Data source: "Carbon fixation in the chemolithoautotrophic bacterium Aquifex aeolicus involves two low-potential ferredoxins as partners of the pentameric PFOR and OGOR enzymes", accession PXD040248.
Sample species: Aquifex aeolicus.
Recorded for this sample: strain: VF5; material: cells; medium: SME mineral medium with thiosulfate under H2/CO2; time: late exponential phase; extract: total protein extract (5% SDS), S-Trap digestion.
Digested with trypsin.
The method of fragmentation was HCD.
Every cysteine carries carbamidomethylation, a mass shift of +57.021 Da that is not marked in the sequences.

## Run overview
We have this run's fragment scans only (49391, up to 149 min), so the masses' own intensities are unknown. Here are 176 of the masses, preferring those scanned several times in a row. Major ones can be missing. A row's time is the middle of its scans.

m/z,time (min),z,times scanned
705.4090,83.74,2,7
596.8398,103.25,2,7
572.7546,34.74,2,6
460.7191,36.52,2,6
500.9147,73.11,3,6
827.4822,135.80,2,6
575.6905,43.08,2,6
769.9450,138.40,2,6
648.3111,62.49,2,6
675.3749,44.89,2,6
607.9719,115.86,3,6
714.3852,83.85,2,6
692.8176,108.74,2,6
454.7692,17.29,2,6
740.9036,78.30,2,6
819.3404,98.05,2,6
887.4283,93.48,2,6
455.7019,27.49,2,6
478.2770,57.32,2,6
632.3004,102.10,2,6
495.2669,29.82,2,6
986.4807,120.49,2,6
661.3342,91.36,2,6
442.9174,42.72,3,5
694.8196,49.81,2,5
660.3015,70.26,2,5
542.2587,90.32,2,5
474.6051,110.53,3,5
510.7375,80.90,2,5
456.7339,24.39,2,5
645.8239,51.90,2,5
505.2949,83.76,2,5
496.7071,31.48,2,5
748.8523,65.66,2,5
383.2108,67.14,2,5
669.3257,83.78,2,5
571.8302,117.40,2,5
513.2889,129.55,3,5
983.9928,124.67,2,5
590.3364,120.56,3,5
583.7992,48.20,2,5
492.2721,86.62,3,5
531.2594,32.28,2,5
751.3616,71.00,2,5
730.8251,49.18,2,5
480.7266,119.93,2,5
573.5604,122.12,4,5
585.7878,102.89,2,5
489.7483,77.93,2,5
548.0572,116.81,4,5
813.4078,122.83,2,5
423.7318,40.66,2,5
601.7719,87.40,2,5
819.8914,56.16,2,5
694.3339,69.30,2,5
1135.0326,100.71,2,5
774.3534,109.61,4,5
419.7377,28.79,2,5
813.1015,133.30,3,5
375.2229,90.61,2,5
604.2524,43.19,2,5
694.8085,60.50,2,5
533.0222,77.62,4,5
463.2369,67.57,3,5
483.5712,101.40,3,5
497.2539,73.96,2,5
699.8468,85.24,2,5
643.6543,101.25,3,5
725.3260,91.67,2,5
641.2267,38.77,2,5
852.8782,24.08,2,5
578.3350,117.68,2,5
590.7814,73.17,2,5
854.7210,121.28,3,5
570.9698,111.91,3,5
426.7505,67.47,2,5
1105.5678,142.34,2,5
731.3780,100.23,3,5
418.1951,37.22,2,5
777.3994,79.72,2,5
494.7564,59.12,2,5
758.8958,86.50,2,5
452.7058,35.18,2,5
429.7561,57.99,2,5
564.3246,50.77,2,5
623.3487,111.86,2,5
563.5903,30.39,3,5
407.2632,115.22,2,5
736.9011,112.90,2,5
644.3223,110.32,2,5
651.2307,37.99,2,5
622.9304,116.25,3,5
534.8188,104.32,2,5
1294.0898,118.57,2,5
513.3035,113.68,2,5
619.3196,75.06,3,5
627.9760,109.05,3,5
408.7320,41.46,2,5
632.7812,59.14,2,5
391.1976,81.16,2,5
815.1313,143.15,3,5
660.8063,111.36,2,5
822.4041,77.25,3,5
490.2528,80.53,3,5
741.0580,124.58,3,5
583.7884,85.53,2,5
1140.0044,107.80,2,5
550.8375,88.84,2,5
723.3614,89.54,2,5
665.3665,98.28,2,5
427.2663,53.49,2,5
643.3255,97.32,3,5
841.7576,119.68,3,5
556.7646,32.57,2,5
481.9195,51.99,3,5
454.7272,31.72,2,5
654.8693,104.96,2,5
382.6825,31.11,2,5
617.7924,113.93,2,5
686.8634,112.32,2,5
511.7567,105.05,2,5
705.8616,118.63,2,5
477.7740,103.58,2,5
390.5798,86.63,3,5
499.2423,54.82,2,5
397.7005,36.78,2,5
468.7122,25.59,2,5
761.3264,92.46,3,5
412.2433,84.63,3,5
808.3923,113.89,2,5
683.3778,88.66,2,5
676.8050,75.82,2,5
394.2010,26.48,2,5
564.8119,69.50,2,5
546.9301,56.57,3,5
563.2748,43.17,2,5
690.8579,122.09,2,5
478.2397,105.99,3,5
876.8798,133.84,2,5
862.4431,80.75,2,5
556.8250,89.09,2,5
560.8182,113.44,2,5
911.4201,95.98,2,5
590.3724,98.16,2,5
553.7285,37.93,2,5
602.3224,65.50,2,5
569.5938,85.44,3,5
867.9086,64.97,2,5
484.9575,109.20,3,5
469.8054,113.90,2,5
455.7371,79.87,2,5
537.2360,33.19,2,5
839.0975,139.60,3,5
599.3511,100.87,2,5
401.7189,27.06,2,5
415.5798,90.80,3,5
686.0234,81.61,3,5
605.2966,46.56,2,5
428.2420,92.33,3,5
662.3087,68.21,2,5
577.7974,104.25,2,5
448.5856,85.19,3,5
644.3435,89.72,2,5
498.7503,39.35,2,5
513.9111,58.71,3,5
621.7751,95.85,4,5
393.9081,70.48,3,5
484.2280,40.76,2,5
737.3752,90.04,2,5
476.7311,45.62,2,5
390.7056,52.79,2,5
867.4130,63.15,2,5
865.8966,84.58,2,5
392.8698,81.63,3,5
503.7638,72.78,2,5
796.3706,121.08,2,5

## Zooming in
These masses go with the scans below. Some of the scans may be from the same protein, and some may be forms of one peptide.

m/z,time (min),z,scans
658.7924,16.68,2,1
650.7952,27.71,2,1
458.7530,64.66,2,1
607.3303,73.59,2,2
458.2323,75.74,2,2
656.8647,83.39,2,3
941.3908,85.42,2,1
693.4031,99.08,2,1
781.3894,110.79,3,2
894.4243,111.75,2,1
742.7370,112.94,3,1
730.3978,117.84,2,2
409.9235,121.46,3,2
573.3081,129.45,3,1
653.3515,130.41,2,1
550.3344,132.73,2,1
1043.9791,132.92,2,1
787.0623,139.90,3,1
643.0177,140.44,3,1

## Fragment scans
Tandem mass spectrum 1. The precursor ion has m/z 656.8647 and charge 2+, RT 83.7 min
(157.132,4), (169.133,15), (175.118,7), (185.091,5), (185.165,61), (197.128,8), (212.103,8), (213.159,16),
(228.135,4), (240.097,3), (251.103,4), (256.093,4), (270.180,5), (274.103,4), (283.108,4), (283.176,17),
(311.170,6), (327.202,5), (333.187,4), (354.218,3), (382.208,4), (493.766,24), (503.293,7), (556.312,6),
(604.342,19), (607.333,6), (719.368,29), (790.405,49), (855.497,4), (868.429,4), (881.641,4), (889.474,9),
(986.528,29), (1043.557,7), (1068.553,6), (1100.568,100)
What each peak is: 1100.568 = y12, 185.165 = a2, 790.405 = y8, 986.528 = y10, 719.368 = y7, 493.766 = y10^2, 604.342 = y6, 213.159 = b2, 169.133 = internal PV-CO, 889.474 = y9, 212.103 = internal GGP, 197.128 = internal PV, 503.293 = y5, 175.118 = y1, 311.170 = internal GGPV, 607.333 = y13^2, 270.180 = b3, 327.202 = b4, 333.187 = y3, 228.135 = internal IGG, 274.103 = internal DTG, 256.093 = internal DTG-H2O
Matches:
#1 VIGGPVADTGLTGR: firm
Protein: S-adenosylmethionine synthase (metK, O67222)

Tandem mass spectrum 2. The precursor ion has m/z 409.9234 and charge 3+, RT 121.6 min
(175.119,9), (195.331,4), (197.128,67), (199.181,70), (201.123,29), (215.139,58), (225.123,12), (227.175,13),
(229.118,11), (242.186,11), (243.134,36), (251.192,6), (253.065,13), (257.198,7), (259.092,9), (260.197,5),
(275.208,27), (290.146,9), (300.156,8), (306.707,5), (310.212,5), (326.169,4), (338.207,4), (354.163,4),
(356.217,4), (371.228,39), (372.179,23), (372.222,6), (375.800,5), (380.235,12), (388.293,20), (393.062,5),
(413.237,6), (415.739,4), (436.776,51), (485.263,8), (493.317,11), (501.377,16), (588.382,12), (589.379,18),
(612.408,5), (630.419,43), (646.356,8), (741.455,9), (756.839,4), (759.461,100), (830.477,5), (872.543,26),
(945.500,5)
What each peak is: 759.461 = y6, 199.181 = internal LI-CO, 215.139 = a2, 436.776 = y7^2, 630.419 = y5, 371.228 = y6-H2O^2, 243.134 = b2, 275.208 = y2, 872.543 = y7, 372.179 = internal IEE, 388.293 = y3, 501.377 = y4, 227.175 = internal LI, 380.235 = y6^2, 225.123 = b2-H2O, 242.186 = internal IK, 493.317 = y8^2, 741.455 = y6-H2O, 259.092 = internal EE, 485.263 = internal IIEE, 257.198 = y2-H2O, 251.192 = y4^2, 306.707 = y5-H2O^2, 612.408 = y5-H2O, 338.207 = b3-H2O, 356.217 = b3
Matches:
#1 ELIIEEIIKK: firm
Protein: S-adenosylmethionine synthase (metK, O67222)

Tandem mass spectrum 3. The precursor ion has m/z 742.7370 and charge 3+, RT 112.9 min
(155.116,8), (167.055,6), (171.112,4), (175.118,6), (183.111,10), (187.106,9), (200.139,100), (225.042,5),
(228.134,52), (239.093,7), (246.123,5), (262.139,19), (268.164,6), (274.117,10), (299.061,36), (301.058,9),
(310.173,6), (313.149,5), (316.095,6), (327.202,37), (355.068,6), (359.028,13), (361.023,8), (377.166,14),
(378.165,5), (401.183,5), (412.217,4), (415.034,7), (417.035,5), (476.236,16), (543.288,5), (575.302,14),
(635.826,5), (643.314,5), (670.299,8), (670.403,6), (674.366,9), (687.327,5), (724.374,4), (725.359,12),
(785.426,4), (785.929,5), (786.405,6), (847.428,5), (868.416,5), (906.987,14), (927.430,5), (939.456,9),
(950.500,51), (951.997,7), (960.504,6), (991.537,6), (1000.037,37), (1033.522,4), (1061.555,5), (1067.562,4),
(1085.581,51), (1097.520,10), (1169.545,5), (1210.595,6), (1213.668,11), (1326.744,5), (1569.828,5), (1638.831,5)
What each peak is: 200.139 = a2, 228.134 = b2, 950.500 = y18^2, 1085.581 = y10, 1000.037 = y19^2, 327.202 = b3, 262.139 = y2, 476.236 = y4, 906.987 = y17^2, 575.302 = y5, 377.166 = y3, 1213.668 = y11, 674.366 = y6, 187.106 = internal VS, 310.173 = b3-NH3, 786.405 = b8, 1326.744 = y12, 785.929 = y14^2 isotope, 543.288 = y10^2, 313.149 = internal PSQ, 1569.828 = y14, 412.217 = internal PSQV, 1067.562 = y10-H2O, 785.426 = y14^2
Matches:
#1 NLVSGSVENLKPSQVVVVDDK: firm
Protein: Flagellar M-ring protein (fliF, O67241)

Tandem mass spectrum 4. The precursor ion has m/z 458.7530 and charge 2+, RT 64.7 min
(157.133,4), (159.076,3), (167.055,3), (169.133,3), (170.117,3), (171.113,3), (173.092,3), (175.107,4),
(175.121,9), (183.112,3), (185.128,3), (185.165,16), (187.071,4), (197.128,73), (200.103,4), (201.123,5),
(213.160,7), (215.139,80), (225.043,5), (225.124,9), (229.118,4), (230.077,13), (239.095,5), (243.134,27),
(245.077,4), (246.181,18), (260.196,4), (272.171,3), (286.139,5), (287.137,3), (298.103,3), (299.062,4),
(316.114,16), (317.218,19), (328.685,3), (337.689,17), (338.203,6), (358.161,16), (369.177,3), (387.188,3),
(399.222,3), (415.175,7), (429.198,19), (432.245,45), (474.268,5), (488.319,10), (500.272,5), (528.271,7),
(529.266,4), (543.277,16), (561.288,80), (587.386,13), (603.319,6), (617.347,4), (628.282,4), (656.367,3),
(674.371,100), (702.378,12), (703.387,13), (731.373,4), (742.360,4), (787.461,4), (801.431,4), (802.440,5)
What each peak is: 674.371 = y6, 561.288 = y5, 215.139 = a2, 432.245 = y4, 243.134 = b2, 317.218 = y3, 429.198 = internal LEDA, 246.181 = y2, 337.689 = y6^2, 316.114 = internal EDA, 543.277 = y5-H2O, 358.161 = internal LED, 225.124 = b2-H2O, 286.139 = internal DAV, 187.071 = internal DA, 245.077 = internal ED, 787.461 = y7, 171.113 = internal AV, 159.076 = internal DA-CO, 298.103 = internal EDA-H2O, 656.367 = y6-H2O, 328.685 = y6-H2O^2
Matches:
#1 EILEDAVK: firm
Protein: S-adenosylmethionine synthase (metK, O67222)

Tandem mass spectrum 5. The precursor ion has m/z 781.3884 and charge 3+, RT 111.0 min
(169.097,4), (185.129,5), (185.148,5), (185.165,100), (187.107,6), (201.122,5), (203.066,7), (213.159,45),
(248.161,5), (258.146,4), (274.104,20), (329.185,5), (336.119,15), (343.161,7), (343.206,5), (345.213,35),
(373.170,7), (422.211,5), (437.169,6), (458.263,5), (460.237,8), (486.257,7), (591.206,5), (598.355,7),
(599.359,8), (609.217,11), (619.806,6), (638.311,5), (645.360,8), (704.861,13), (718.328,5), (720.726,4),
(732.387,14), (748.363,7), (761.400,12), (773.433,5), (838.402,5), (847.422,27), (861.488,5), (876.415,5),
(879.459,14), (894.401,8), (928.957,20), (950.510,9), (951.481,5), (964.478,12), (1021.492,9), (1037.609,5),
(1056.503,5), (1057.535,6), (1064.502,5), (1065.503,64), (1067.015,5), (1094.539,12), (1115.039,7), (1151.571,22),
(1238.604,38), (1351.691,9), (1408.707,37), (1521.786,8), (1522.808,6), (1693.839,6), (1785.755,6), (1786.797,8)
What each peak is: 185.165 = a2, 1065.503 = y22^2, 213.159 = b2, 1238.604 = y13, 1408.707 = y15, 345.213 = y3, 847.422 = y18^2, 1151.571 = y12, 928.957 = y19^2, 274.104 = internal SDA, 336.119 = internal YGD, 879.459 = y8, 732.387 = y7, 704.861 = y15^2, 761.400 = y16^2, 964.478 = y20^2, 1094.539 = y11, 1351.691 = y14, 460.237 = y4, 1521.786 = y16, 645.360 = y6, 343.161 = internal GDIG, 373.170 = internal VSDA, 486.257 = b5, 1115.039 = y23^2, 203.066 = internal SD, 187.107 = internal VS, 1693.839 = y18, 619.806 = y13^2, 437.169 = internal SDAY, 1056.503 = y22-H2O^2, 458.263 = a5, 201.122 = internal LS, 248.161 = y2, 169.097 = internal VS-H2O, 258.146 = internal GLS
Matches:
#1 IVSDAYGDIGLSGGSAFSGKDPTK: firm
Protein: S-adenosylmethionine synthase (metK, O67222)

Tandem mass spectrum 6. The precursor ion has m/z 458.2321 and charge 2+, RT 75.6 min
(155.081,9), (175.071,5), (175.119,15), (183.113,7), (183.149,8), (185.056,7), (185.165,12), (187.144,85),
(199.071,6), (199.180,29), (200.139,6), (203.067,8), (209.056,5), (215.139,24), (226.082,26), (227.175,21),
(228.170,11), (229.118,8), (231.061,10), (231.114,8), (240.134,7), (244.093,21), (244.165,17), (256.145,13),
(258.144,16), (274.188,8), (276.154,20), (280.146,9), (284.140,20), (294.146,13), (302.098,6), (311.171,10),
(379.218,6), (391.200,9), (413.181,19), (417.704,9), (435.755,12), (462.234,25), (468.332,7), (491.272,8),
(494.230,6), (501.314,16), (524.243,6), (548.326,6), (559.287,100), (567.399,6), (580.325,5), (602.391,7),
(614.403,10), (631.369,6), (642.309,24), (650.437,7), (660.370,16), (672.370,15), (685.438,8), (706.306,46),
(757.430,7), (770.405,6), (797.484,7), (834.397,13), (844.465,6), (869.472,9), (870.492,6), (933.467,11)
What each peak is: 559.287 = y4, 226.082 = b2-H2O, 462.234 = y3, 244.093 = b2, 276.154 = y2, 413.181 = internal PWE, 258.144 = y2-H2O, 672.370 = y5, 280.146 = y4^2
Matches:
#1 ENLPWEK: good
Protein: S-adenosylmethionine synthase (metK, O67222)
Apparently also in the isolation window: TLIIVKPDAM(ox)EK [z=3] - 215.139 = b2, 494.230 = y4, 706.306 = y6, 834.397 = y7, 933.467 = y8

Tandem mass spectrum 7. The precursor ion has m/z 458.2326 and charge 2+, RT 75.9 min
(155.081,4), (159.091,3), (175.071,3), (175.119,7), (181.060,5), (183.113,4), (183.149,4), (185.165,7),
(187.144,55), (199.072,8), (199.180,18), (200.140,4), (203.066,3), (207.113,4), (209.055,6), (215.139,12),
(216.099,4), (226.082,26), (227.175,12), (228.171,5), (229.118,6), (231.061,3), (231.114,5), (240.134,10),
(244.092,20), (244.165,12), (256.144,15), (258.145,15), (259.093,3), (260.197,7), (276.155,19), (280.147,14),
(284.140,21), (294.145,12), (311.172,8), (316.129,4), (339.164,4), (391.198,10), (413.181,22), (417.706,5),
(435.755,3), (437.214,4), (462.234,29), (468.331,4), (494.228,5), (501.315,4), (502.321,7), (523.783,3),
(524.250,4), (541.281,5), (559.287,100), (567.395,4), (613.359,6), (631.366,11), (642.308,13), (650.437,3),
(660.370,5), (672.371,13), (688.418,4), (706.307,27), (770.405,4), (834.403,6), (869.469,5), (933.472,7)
The same precursor as scan 6 and at about the same time. Recurring here: scan 6's b2, y2, y3, y4, y4^2 and y5.
What each peak is: 559.287 = y4, 462.234 = y3, 226.082 = b2-H2O, 413.181 = internal PWE, 244.092 = b2, 276.155 = y2, 258.145 = y2-H2O, 280.147 = y4^2, 672.371 = y5, 541.281 = y4-H2O, 339.164 = b3-H2O, 216.099 = a2, 159.091 = imm. W
Matches:
#1 ENLPWEK: good
Protein: S-adenosylmethionine synthase (metK, O67222)
Apparently also in the isolation window: TLIIVKPDAM(ox)EK [z=3] - 215.139 = b2, 494.228 = y4, 706.307 = y6, 834.403 = y7, 933.472 = y8

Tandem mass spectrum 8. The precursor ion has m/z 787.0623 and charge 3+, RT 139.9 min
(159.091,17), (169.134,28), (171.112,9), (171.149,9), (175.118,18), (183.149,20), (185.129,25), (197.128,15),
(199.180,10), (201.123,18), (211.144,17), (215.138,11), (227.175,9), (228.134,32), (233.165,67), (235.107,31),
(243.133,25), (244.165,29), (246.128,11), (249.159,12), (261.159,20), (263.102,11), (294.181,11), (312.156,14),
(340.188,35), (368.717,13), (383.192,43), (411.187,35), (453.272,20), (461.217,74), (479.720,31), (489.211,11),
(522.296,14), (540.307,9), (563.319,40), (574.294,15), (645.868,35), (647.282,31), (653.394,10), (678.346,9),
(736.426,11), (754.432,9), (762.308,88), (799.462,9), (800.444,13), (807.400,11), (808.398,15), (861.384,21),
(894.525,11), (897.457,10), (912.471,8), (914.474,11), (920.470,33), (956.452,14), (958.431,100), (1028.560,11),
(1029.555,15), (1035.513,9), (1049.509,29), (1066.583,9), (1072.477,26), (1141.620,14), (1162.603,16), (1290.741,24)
What each peak is: 958.431 = y9, 762.308 = y7, 461.217 = y4, 233.165 = a2, 340.188 = internal PLE, 647.282 = y6, 479.720 = y9^2, 1072.477 = y10, 861.384 = y8, 453.272 = internal IPLE, 261.159 = b2, 312.156 = internal PVN(deam), 800.444 = b7, 489.211 = internal TCIN
Matches:
#1 FIPLELSLTCINPVN(deam)GEPCGK: good
Protein: 7-cyano-7-deazaguanine synthase (aq_848, O67015)

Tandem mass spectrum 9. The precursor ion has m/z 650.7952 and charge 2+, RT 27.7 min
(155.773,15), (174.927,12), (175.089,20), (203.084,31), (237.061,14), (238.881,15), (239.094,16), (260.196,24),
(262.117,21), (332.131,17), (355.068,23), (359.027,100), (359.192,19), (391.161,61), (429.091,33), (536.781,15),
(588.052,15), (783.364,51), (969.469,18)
What each peak is: 783.364 = y7, 203.084 = b2, 175.089 = a2, 359.192 = y3, 969.469 = y9, 332.131 = b3
Matches:
#1 MAESVTEGHPDK: good
Protein: S-adenosylmethionine synthase (metK, O67222)

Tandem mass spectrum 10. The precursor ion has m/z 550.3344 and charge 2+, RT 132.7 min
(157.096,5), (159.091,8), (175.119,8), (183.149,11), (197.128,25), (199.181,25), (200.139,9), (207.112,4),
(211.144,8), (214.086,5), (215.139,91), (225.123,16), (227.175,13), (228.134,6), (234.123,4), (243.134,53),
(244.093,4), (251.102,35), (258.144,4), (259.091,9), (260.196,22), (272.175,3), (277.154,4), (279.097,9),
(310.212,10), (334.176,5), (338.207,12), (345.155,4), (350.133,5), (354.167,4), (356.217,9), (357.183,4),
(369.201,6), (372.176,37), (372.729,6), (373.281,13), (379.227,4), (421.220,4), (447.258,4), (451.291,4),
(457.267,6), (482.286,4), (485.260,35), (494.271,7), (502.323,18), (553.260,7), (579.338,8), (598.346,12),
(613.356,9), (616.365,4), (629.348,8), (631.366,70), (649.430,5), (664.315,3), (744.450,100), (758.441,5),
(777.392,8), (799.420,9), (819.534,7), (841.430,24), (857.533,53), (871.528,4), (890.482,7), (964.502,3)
Compared with scan 2, the neutral mass is about 128.09 Da lighter. The peaks in common include that scan's b2 and b3. Shifted by that mass: that scan's y3 to 260.196 (y2 here), y4 to 373.281 (y3 here), y5 to 502.323 (y4 here), y6 to 631.366 (y5 here), y7 to 744.450 (y6 here).
What each peak is: 744.450 = y6, 215.139 = a2, 631.366 = y5, 857.533 = y7, 243.134 = b2, 372.176 = internal IEE, 485.260 = internal IIEE, 199.181 = internal LI-CO, 260.196 = y2, 502.323 = y4, 225.123 = b2-H2O, 373.281 = y3, 227.175 = internal LI, 338.207 = b3-H2O, 598.346 = b5, 259.091 = internal EE, 356.217 = b3, 613.356 = y5-H2O, 372.729 = y6^2, 354.167 = internal IEE-H2O, 451.291 = b4-H2O
Matches:
#1 ELIIEEIIK: firm
Protein: S-adenosylmethionine synthase (metK, O67222)

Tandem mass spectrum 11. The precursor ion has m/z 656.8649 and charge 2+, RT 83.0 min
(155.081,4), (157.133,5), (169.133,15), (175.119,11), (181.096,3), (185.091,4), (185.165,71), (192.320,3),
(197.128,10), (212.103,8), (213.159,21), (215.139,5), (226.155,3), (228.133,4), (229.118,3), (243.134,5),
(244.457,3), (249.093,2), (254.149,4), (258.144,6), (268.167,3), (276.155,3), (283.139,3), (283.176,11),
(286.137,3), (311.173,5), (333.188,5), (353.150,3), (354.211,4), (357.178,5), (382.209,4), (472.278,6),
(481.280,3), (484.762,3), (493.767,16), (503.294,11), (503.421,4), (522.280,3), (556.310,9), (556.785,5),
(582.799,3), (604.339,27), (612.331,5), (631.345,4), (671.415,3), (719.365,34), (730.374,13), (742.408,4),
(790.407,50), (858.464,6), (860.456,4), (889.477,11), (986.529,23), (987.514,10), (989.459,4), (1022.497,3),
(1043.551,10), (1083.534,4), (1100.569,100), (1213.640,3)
The same precursor as scan 1. The peaks in common include that scan's y5, y6, y7, y8, y9, y10, y10^2 and y12.
What each peak is: 1100.569 = y12, 185.165 = a2, 790.407 = y8, 719.365 = y7, 604.339 = y6, 986.529 = y10, 213.159 = b2, 493.767 = y10^2, 169.133 = internal PV-CO, 503.294 = y5, 889.477 = y9, 175.119 = y1, 1043.551 = y11, 197.128 = internal PV, 212.103 = internal GGP, 215.139 = internal LT, 311.173 = internal GGPV, 333.188 = y3, 254.149 = internal GPV, 155.081 = internal GP, 228.133 = internal IGG, 1083.534 = y12-NH3, 484.762 = y10-H2O^2, 522.280 = y11^2, 1213.640 = y13, 286.137 = internal VAD, 268.167 = internal PVA
Matches:
#1 VIGGPVADTGLTGR: firm
Protein: S-adenosylmethionine synthase (metK, O67222)

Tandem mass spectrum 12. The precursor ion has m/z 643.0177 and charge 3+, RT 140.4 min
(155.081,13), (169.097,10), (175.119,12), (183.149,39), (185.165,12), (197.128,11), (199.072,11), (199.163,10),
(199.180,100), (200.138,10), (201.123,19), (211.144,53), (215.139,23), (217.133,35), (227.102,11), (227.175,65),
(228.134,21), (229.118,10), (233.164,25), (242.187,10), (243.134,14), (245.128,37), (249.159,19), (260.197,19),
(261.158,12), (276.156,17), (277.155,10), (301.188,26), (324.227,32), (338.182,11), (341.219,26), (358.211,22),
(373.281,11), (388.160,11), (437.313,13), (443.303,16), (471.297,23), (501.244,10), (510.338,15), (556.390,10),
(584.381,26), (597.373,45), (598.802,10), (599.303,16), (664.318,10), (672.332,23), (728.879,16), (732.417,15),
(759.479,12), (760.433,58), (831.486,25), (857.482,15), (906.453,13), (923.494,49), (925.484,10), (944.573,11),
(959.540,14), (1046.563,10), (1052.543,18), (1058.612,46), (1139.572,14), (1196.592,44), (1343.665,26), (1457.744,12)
What each peak is: 760.433 = y6, 923.494 = y7, 597.373 = y5, 1196.592 = y10, 245.128 = b2, 217.133 = a2, 324.227 = internal PLI, 584.381 = b5, 1343.665 = y11, 672.332 = y11^2, 471.297 = b4, 358.211 = b3, 260.197 = y2, 1052.543 = y8, 728.879 = y12^2, 443.303 = a4, 510.338 = y4, 857.482 = b8-H2O, 1139.572 = y9, 437.313 = internal PLIL, 388.160 = internal YSH, 338.182 = internal SHL, 373.281 = y3, 242.187 = y2-H2O, 598.802 = y10^2, 501.244 = internal YSHL
Matches:
#1 FPLILFGSEYYSHLLK: firm
Protein: Cytokinin riboside 5'-monophosphate phosphoribohydrolase (aq_1884, O67726)

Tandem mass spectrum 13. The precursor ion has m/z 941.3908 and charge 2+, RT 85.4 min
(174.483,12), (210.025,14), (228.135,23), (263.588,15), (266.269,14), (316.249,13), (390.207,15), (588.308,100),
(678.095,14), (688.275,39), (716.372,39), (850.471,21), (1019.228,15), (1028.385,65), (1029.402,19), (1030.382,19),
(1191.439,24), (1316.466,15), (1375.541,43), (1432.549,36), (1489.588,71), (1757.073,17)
What each peak is: no ion series assigned
Matches: unknown

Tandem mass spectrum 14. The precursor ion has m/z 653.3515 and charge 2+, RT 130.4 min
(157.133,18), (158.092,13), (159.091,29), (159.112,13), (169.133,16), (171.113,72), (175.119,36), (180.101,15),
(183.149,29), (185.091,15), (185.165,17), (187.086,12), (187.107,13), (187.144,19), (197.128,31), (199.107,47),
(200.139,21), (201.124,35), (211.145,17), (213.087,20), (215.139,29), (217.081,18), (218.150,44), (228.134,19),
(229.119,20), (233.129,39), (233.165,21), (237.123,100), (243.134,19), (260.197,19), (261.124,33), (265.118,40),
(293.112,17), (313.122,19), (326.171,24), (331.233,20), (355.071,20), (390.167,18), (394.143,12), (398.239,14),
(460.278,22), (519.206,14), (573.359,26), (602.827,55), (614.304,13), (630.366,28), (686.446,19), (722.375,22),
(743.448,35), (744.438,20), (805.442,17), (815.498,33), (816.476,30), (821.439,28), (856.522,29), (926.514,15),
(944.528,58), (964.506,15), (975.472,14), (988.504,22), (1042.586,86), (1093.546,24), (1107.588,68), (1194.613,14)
What each peak is: 171.113 = a2, 1107.588 = y9, 944.528 = y8, 602.827 = y10^2, 199.107 = b2, 218.150 = y2, 201.124 = y2-NH3, 815.498 = y7, 573.359 = y5, 460.278 = y4, 200.139 = y2-H2O, 331.233 = y3, 686.446 = y6, 390.167 = internal PYE, 926.514 = y8-H2O, 519.206 = internal PYEE, 975.472 = b8
Matches:
#1 TPYEELLEIAK: firm
Protein: Flagellar M-ring protein (fliF, O67241)

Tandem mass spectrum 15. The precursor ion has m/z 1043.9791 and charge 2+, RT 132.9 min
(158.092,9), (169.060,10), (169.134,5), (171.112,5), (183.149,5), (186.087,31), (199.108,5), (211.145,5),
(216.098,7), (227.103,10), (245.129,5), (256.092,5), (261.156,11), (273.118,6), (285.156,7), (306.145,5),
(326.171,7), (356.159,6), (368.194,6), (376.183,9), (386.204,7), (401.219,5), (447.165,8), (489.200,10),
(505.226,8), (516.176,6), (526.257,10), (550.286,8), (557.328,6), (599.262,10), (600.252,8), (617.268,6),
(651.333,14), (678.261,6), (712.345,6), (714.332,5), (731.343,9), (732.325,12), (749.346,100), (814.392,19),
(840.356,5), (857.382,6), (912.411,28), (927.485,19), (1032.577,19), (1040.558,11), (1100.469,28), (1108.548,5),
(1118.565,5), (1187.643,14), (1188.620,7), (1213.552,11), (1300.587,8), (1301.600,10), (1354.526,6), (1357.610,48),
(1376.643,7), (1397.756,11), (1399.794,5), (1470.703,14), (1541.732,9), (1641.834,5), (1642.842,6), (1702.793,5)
What each peak is: 749.346 = y6, 1357.610 = y12, 1100.469 = y9, 912.411 = y7, 1470.703 = y13, 732.325 = y6-NH3, 261.156 = y2, 1213.552 = y10, 1301.600 = y11 isotope, 489.200 = internal PFED, 599.262 = b6-H2O, 1541.732 = y14, 376.183 = y3, 731.343 = y6-H2O, 1300.587 = y11, 447.165 = internal NTCA, 505.226 = y4, 285.156 = b3, 216.098 = internal NT, 386.204 = b4, 617.268 = b6, 368.194 = b4-H2O, 857.382 = b9-NH3, 712.345 = b7-H2O, 245.129 = internal PF, 171.112 = b2
Matches:
#1 GINTCAIGSLGMYPFEDNK: firm
Protein: 7-cyano-7-deazaguanine synthase (aq_848, O67015)

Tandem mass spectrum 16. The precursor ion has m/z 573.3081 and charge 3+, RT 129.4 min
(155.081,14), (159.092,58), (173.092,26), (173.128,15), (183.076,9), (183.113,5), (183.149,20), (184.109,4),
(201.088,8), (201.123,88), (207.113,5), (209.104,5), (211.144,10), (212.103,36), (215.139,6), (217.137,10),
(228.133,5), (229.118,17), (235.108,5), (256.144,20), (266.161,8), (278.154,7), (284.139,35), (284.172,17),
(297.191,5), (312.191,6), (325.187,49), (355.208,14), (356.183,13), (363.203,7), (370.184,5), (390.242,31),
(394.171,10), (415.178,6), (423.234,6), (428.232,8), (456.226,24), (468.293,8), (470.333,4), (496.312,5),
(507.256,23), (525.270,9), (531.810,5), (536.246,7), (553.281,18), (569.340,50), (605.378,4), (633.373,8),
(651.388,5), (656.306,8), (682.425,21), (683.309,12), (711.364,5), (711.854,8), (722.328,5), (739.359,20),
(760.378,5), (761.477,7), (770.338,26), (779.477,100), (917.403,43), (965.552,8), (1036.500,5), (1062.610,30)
What each peak is: 779.477 = y7, 159.092 = imm. W, 569.340 = y5, 325.187 = internal PNL, 212.103 = internal PN, 284.139 = internal PW, 390.242 = y7^2, 1062.610 = y9, 173.092 = a2, 456.226 = internal PNLM, 507.256 = b5-H2O, 682.425 = y6, 256.144 = internal PW-CO, 183.149 = internal PI-CO, 739.359 = internal PNLMPW, 553.281 = internal PNLMP, 284.172 = y2, 355.208 = y3, 394.171 = b4-H2O, 211.144 = internal PI, 525.270 = b5, 183.076 = b2-H2O, 266.161 = y2-H2O, 633.373 = internal PITIAH, 965.552 = y8, 201.088 = b2, 468.293 = y4, 656.306 = b6, 415.178 = internal MPW, 423.234 = internal TIAH, 312.191 = internal PIT, 215.139 = internal IT, 531.810 = y9^2, 496.312 = internal PITIA, 209.104 = internal AH, 228.133 = internal NL, 1036.500 = b9, 184.109 = internal PN-CO
Matches:
#1 EAPNLMPWPITIAHK: firm
Protein: S-adenosylmethionine synthase (metK, O67222)

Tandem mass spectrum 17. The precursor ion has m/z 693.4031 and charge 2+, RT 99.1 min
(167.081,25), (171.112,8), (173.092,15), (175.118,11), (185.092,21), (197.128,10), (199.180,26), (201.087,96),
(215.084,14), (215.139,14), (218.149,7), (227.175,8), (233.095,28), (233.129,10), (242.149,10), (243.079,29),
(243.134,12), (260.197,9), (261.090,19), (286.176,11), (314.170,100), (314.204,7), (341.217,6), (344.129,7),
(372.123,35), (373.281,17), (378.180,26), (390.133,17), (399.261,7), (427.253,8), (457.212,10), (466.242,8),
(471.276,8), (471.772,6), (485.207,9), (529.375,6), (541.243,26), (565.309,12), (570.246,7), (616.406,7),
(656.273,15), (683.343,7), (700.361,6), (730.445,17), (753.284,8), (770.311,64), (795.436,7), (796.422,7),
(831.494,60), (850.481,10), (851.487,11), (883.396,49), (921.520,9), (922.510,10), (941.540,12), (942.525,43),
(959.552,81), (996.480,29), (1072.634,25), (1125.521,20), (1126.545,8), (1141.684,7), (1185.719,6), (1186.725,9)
What each peak is: 314.170 = b3, 201.087 = b2, 959.552 = y9, 831.494 = y8, 942.525 = y9-NH3, 199.180 = internal LI-CO, 1072.634 = y10, 730.445 = y7, 373.281 = y3, 173.092 = a2, 215.139 = internal EL-CO, 243.134 = internal EL, 941.540 = y9-H2O, 286.176 = a3, 242.149 = internal IQ, 1186.725 = y11 isotope, 260.197 = y2, 427.253 = b4, 471.276 = y9-H2O^2, 227.175 = internal LI, 399.261 = a4, 616.406 = y6, 529.375 = y5, 1185.719 = y11
Matches:
#1 AELIQTNSGVLIK: firm
Protein: Superoxide dismutase [Cu-Zn] 1 (sodC1, O67149)
Apparently also in the isolation window: EMELLNDYCAK [z=2] - 218.149 = y2, 261.090 = b2, 378.180 = y3, 390.133 = b3, 541.243 = y4, 656.273 = y5, 770.311 = y6, 883.396 = y7, 996.480 = y8, 1125.521 = y9

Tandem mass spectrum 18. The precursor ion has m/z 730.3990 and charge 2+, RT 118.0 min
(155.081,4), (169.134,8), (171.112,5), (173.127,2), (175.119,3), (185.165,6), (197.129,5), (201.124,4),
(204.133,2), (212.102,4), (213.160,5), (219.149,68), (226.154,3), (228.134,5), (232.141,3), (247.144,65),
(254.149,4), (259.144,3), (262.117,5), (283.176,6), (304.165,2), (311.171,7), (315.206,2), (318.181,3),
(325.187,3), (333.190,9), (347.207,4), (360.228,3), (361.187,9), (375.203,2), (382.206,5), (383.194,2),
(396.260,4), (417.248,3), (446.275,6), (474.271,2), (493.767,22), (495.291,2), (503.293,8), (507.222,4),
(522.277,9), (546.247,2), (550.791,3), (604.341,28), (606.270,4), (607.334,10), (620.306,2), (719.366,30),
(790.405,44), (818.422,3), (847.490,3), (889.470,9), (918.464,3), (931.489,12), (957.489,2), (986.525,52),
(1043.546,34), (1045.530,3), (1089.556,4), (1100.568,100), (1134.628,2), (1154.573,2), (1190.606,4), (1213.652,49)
Relative to scan 11, this peptide measures about 147.07 Da heavier. The peaks in common include scan 11's y8, y9, y10, y10^2, y11, y11^2, y12 and y13. Moved by the same mass: scan 11's b2 to 360.228 (b3 here).
What each peak is: 1100.568 = y12, 219.149 = a2, 247.144 = b2, 986.525 = y10, 1213.652 = y13, 790.405 = y8, 1043.546 = y11, 719.366 = y7, 604.341 = y6, 493.767 = y10^2, 607.334 = y13^2, 522.277 = y11^2, 889.470 = y9, 333.190 = y3, 169.134 = internal PV-CO, 503.293 = y5, 311.171 = internal GGPV, 446.275 = y4, 185.165 = internal VI-CO, 171.112 = internal IG, 213.160 = internal VI, 197.129 = internal PV, 228.134 = internal IGG, 155.081 = internal GP, 212.102 = internal GGP, 254.149 = internal GPV, 232.141 = y2, 175.119 = y1, 325.187 = internal IGGP, 360.228 = b3, 417.248 = b4, 550.791 = y12^2, 383.194 = internal PVAD, 474.271 = b5
Matches:
#1 FVIGGPVADTGLTGR: firm
Protein: S-adenosylmethionine synthase (metK, O67222)

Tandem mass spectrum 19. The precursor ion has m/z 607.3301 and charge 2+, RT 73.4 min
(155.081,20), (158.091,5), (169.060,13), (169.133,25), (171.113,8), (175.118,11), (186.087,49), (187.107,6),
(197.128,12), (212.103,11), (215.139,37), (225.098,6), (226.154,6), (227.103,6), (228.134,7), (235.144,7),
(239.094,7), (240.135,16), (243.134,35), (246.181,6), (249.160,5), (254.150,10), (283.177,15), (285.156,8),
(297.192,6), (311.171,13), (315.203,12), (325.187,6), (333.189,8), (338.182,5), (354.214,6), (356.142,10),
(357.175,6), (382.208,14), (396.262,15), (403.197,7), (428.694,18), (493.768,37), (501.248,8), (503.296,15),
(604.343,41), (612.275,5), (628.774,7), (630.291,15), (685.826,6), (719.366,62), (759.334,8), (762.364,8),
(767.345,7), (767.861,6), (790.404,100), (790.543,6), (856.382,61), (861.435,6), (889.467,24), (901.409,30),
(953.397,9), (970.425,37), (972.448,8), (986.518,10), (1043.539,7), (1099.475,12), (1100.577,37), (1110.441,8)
Relative to scan 1, this peptide measures about 99.07 Da lighter. Shared peaks include that scan's y5, y6, y7, y8, y9, y10, y10^2 and y12. Shifted by that mass: scan 1's b3 to 171.113 (b2 here), b4 to 228.134 (b3 here).
What each peak is: 790.404 = y8, 719.366 = y7, 604.343 = y6, 1100.577 = y12, 493.768 = y10^2, 889.467 = y9, 503.296 = y5, 311.171 = internal GGPV, 212.103 = internal GGP, 175.118 = y1, 254.150 = internal GPV, 986.518 = y10, 333.189 = y3, 171.113 = b2, 1043.539 = y11, 228.134 = b3, 325.187 = b4, 297.192 = a4, 158.091 = y1-NH3
Matches:
#1 IGGPVADTGLTGR: firm
Protein: S-adenosylmethionine synthase (metK, O67222)

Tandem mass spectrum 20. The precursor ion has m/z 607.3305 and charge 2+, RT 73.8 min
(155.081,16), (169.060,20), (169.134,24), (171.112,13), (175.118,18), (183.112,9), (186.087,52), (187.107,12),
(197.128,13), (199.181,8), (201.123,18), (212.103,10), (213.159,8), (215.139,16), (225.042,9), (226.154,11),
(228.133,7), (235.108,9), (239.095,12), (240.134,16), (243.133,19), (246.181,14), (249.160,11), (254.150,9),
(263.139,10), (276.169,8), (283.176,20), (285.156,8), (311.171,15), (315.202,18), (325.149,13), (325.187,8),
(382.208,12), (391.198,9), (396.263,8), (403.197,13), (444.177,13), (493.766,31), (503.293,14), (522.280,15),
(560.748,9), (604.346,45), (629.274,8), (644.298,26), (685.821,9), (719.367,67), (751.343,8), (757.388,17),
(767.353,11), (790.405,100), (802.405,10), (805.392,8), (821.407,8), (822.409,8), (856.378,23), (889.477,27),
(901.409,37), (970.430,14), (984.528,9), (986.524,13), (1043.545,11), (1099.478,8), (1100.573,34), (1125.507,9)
Same precursor as scan 19 and at about the same time. Shared peaks include that scan's y6, y7, y8, y9, y10, y10^2, y11 and y12.
What each peak is: 790.405 = y8, 719.367 = y7, 604.346 = y6, 1100.573 = y12, 493.766 = y10^2, 889.477 = y9, 175.118 = y1, 311.171 = internal GGPV, 522.280 = y11^2, 503.293 = y5, 171.112 = b2, 986.524 = y10, 1043.545 = y11, 212.103 = internal GGP, 254.150 = internal GPV, 325.187 = b4, 228.133 = b3
Matches:
#1 IGGPVADTGLTGR: firm
Protein: S-adenosylmethionine synthase (metK, O67222)

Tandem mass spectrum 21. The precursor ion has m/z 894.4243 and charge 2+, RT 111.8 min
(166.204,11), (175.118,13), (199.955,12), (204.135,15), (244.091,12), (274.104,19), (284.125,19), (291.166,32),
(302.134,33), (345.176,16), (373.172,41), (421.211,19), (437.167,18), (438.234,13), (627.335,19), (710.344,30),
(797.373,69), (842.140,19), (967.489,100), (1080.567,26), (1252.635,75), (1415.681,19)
What each peak is: 967.489 = y11, 797.373 = y9, 373.172 = b4, 302.134 = b3, 291.166 = y3, 710.344 = y8, 1080.567 = y12, 1415.681 = y15, 421.211 = y4-NH3, 284.125 = b3-H2O, 274.104 = internal SDA, 437.167 = internal SDAY, 345.176 = a4, 204.135 = y2, 438.234 = y4
Matches:
#1 VSDAYGDIGLSGGSAFSGK: firm
Protein: S-adenosylmethionine synthase (metK, O67222)

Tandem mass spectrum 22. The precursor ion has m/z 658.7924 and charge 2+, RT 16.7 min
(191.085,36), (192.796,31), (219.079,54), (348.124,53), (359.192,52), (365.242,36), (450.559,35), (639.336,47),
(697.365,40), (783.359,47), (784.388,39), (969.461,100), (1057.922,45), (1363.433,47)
Compared with scan 9, this peptide measures about 15.99 Da heavier. Recurring here: that scan's y3, y7 and y9. Moved by the same mass: that scan's b2 to 219.079, b3 to 348.124.
What each peak is: 969.461 = y9, 219.079 = b2, 348.124 = b3, 359.192 = y3, 783.359 = y7, 191.085 = a2
Matches:
#1 M(ox)AESVTEGHPDK: good
Protein: S-adenosylmethionine synthase (metK, O67222)

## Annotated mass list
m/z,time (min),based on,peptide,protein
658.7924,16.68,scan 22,M(ox)AESVTEGHPDK,metK
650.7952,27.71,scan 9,MAESVTEGHPDK,metK
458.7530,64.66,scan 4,EILEDAVK,metK
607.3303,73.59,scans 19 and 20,IGGPVADTGLTGR,metK
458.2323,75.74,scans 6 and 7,ENLPWEK,metK
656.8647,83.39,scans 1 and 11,VIGGPVADTGLTGR,metK
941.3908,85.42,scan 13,unassigned,-
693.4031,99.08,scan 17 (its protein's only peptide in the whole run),AELIQTNSGVLIK,sodC1 (rests on one peptide)
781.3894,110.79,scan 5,IVSDAYGDIGLSGGSAFSGKDPTK,metK
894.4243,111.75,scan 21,VSDAYGDIGLSGGSAFSGK,metK
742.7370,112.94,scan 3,NLVSGSVENLKPSQVVVVDDK,fliF
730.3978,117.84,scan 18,FVIGGPVADTGLTGR,metK
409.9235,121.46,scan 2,ELIIEEIIKK,metK
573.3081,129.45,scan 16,EAPNLMPWPITIAHK,metK
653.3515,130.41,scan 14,TPYEELLEIAK,fliF
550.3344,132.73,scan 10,ELIIEEIIK,metK
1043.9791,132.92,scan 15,GINTCAIGSLGMYPFEDNK,7-cyano-7-deazaguanine synthase (O67015)
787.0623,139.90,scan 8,FIPLELSLTCINPVN(deam)GEPCGK,7-cyano-7-deazaguanine synthase (O67015)
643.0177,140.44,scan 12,FPLILFGSEYYSHLLK,Cytokinin riboside 5'-monophosphate phosphoribohydrolase (O67726)

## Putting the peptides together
- Scans 1, 2, 4, 5, 6, 7, 9, 10, 11, 16, 18, 19, 20, 21 and 22: 11 peptides of S-adenosylmethionine synthase (metK, O67222). These scans cover residues 6-17, 124-138, 195-204, 225-239, 241-264, 318-325 and 358-364 of its 376 residues.
- Scans 3 and 14: 2 peptides of Flagellar M-ring protein (fliF, O67241). These scans cover residues 194-214 and 462-472 of its 489 residues.
- Scans 8 and 15: 2 peptides of 7-cyano-7-deazaguanine synthase (aq_848, O67015). These scans cover residues 18-36 and 76-96 of its 110 residues.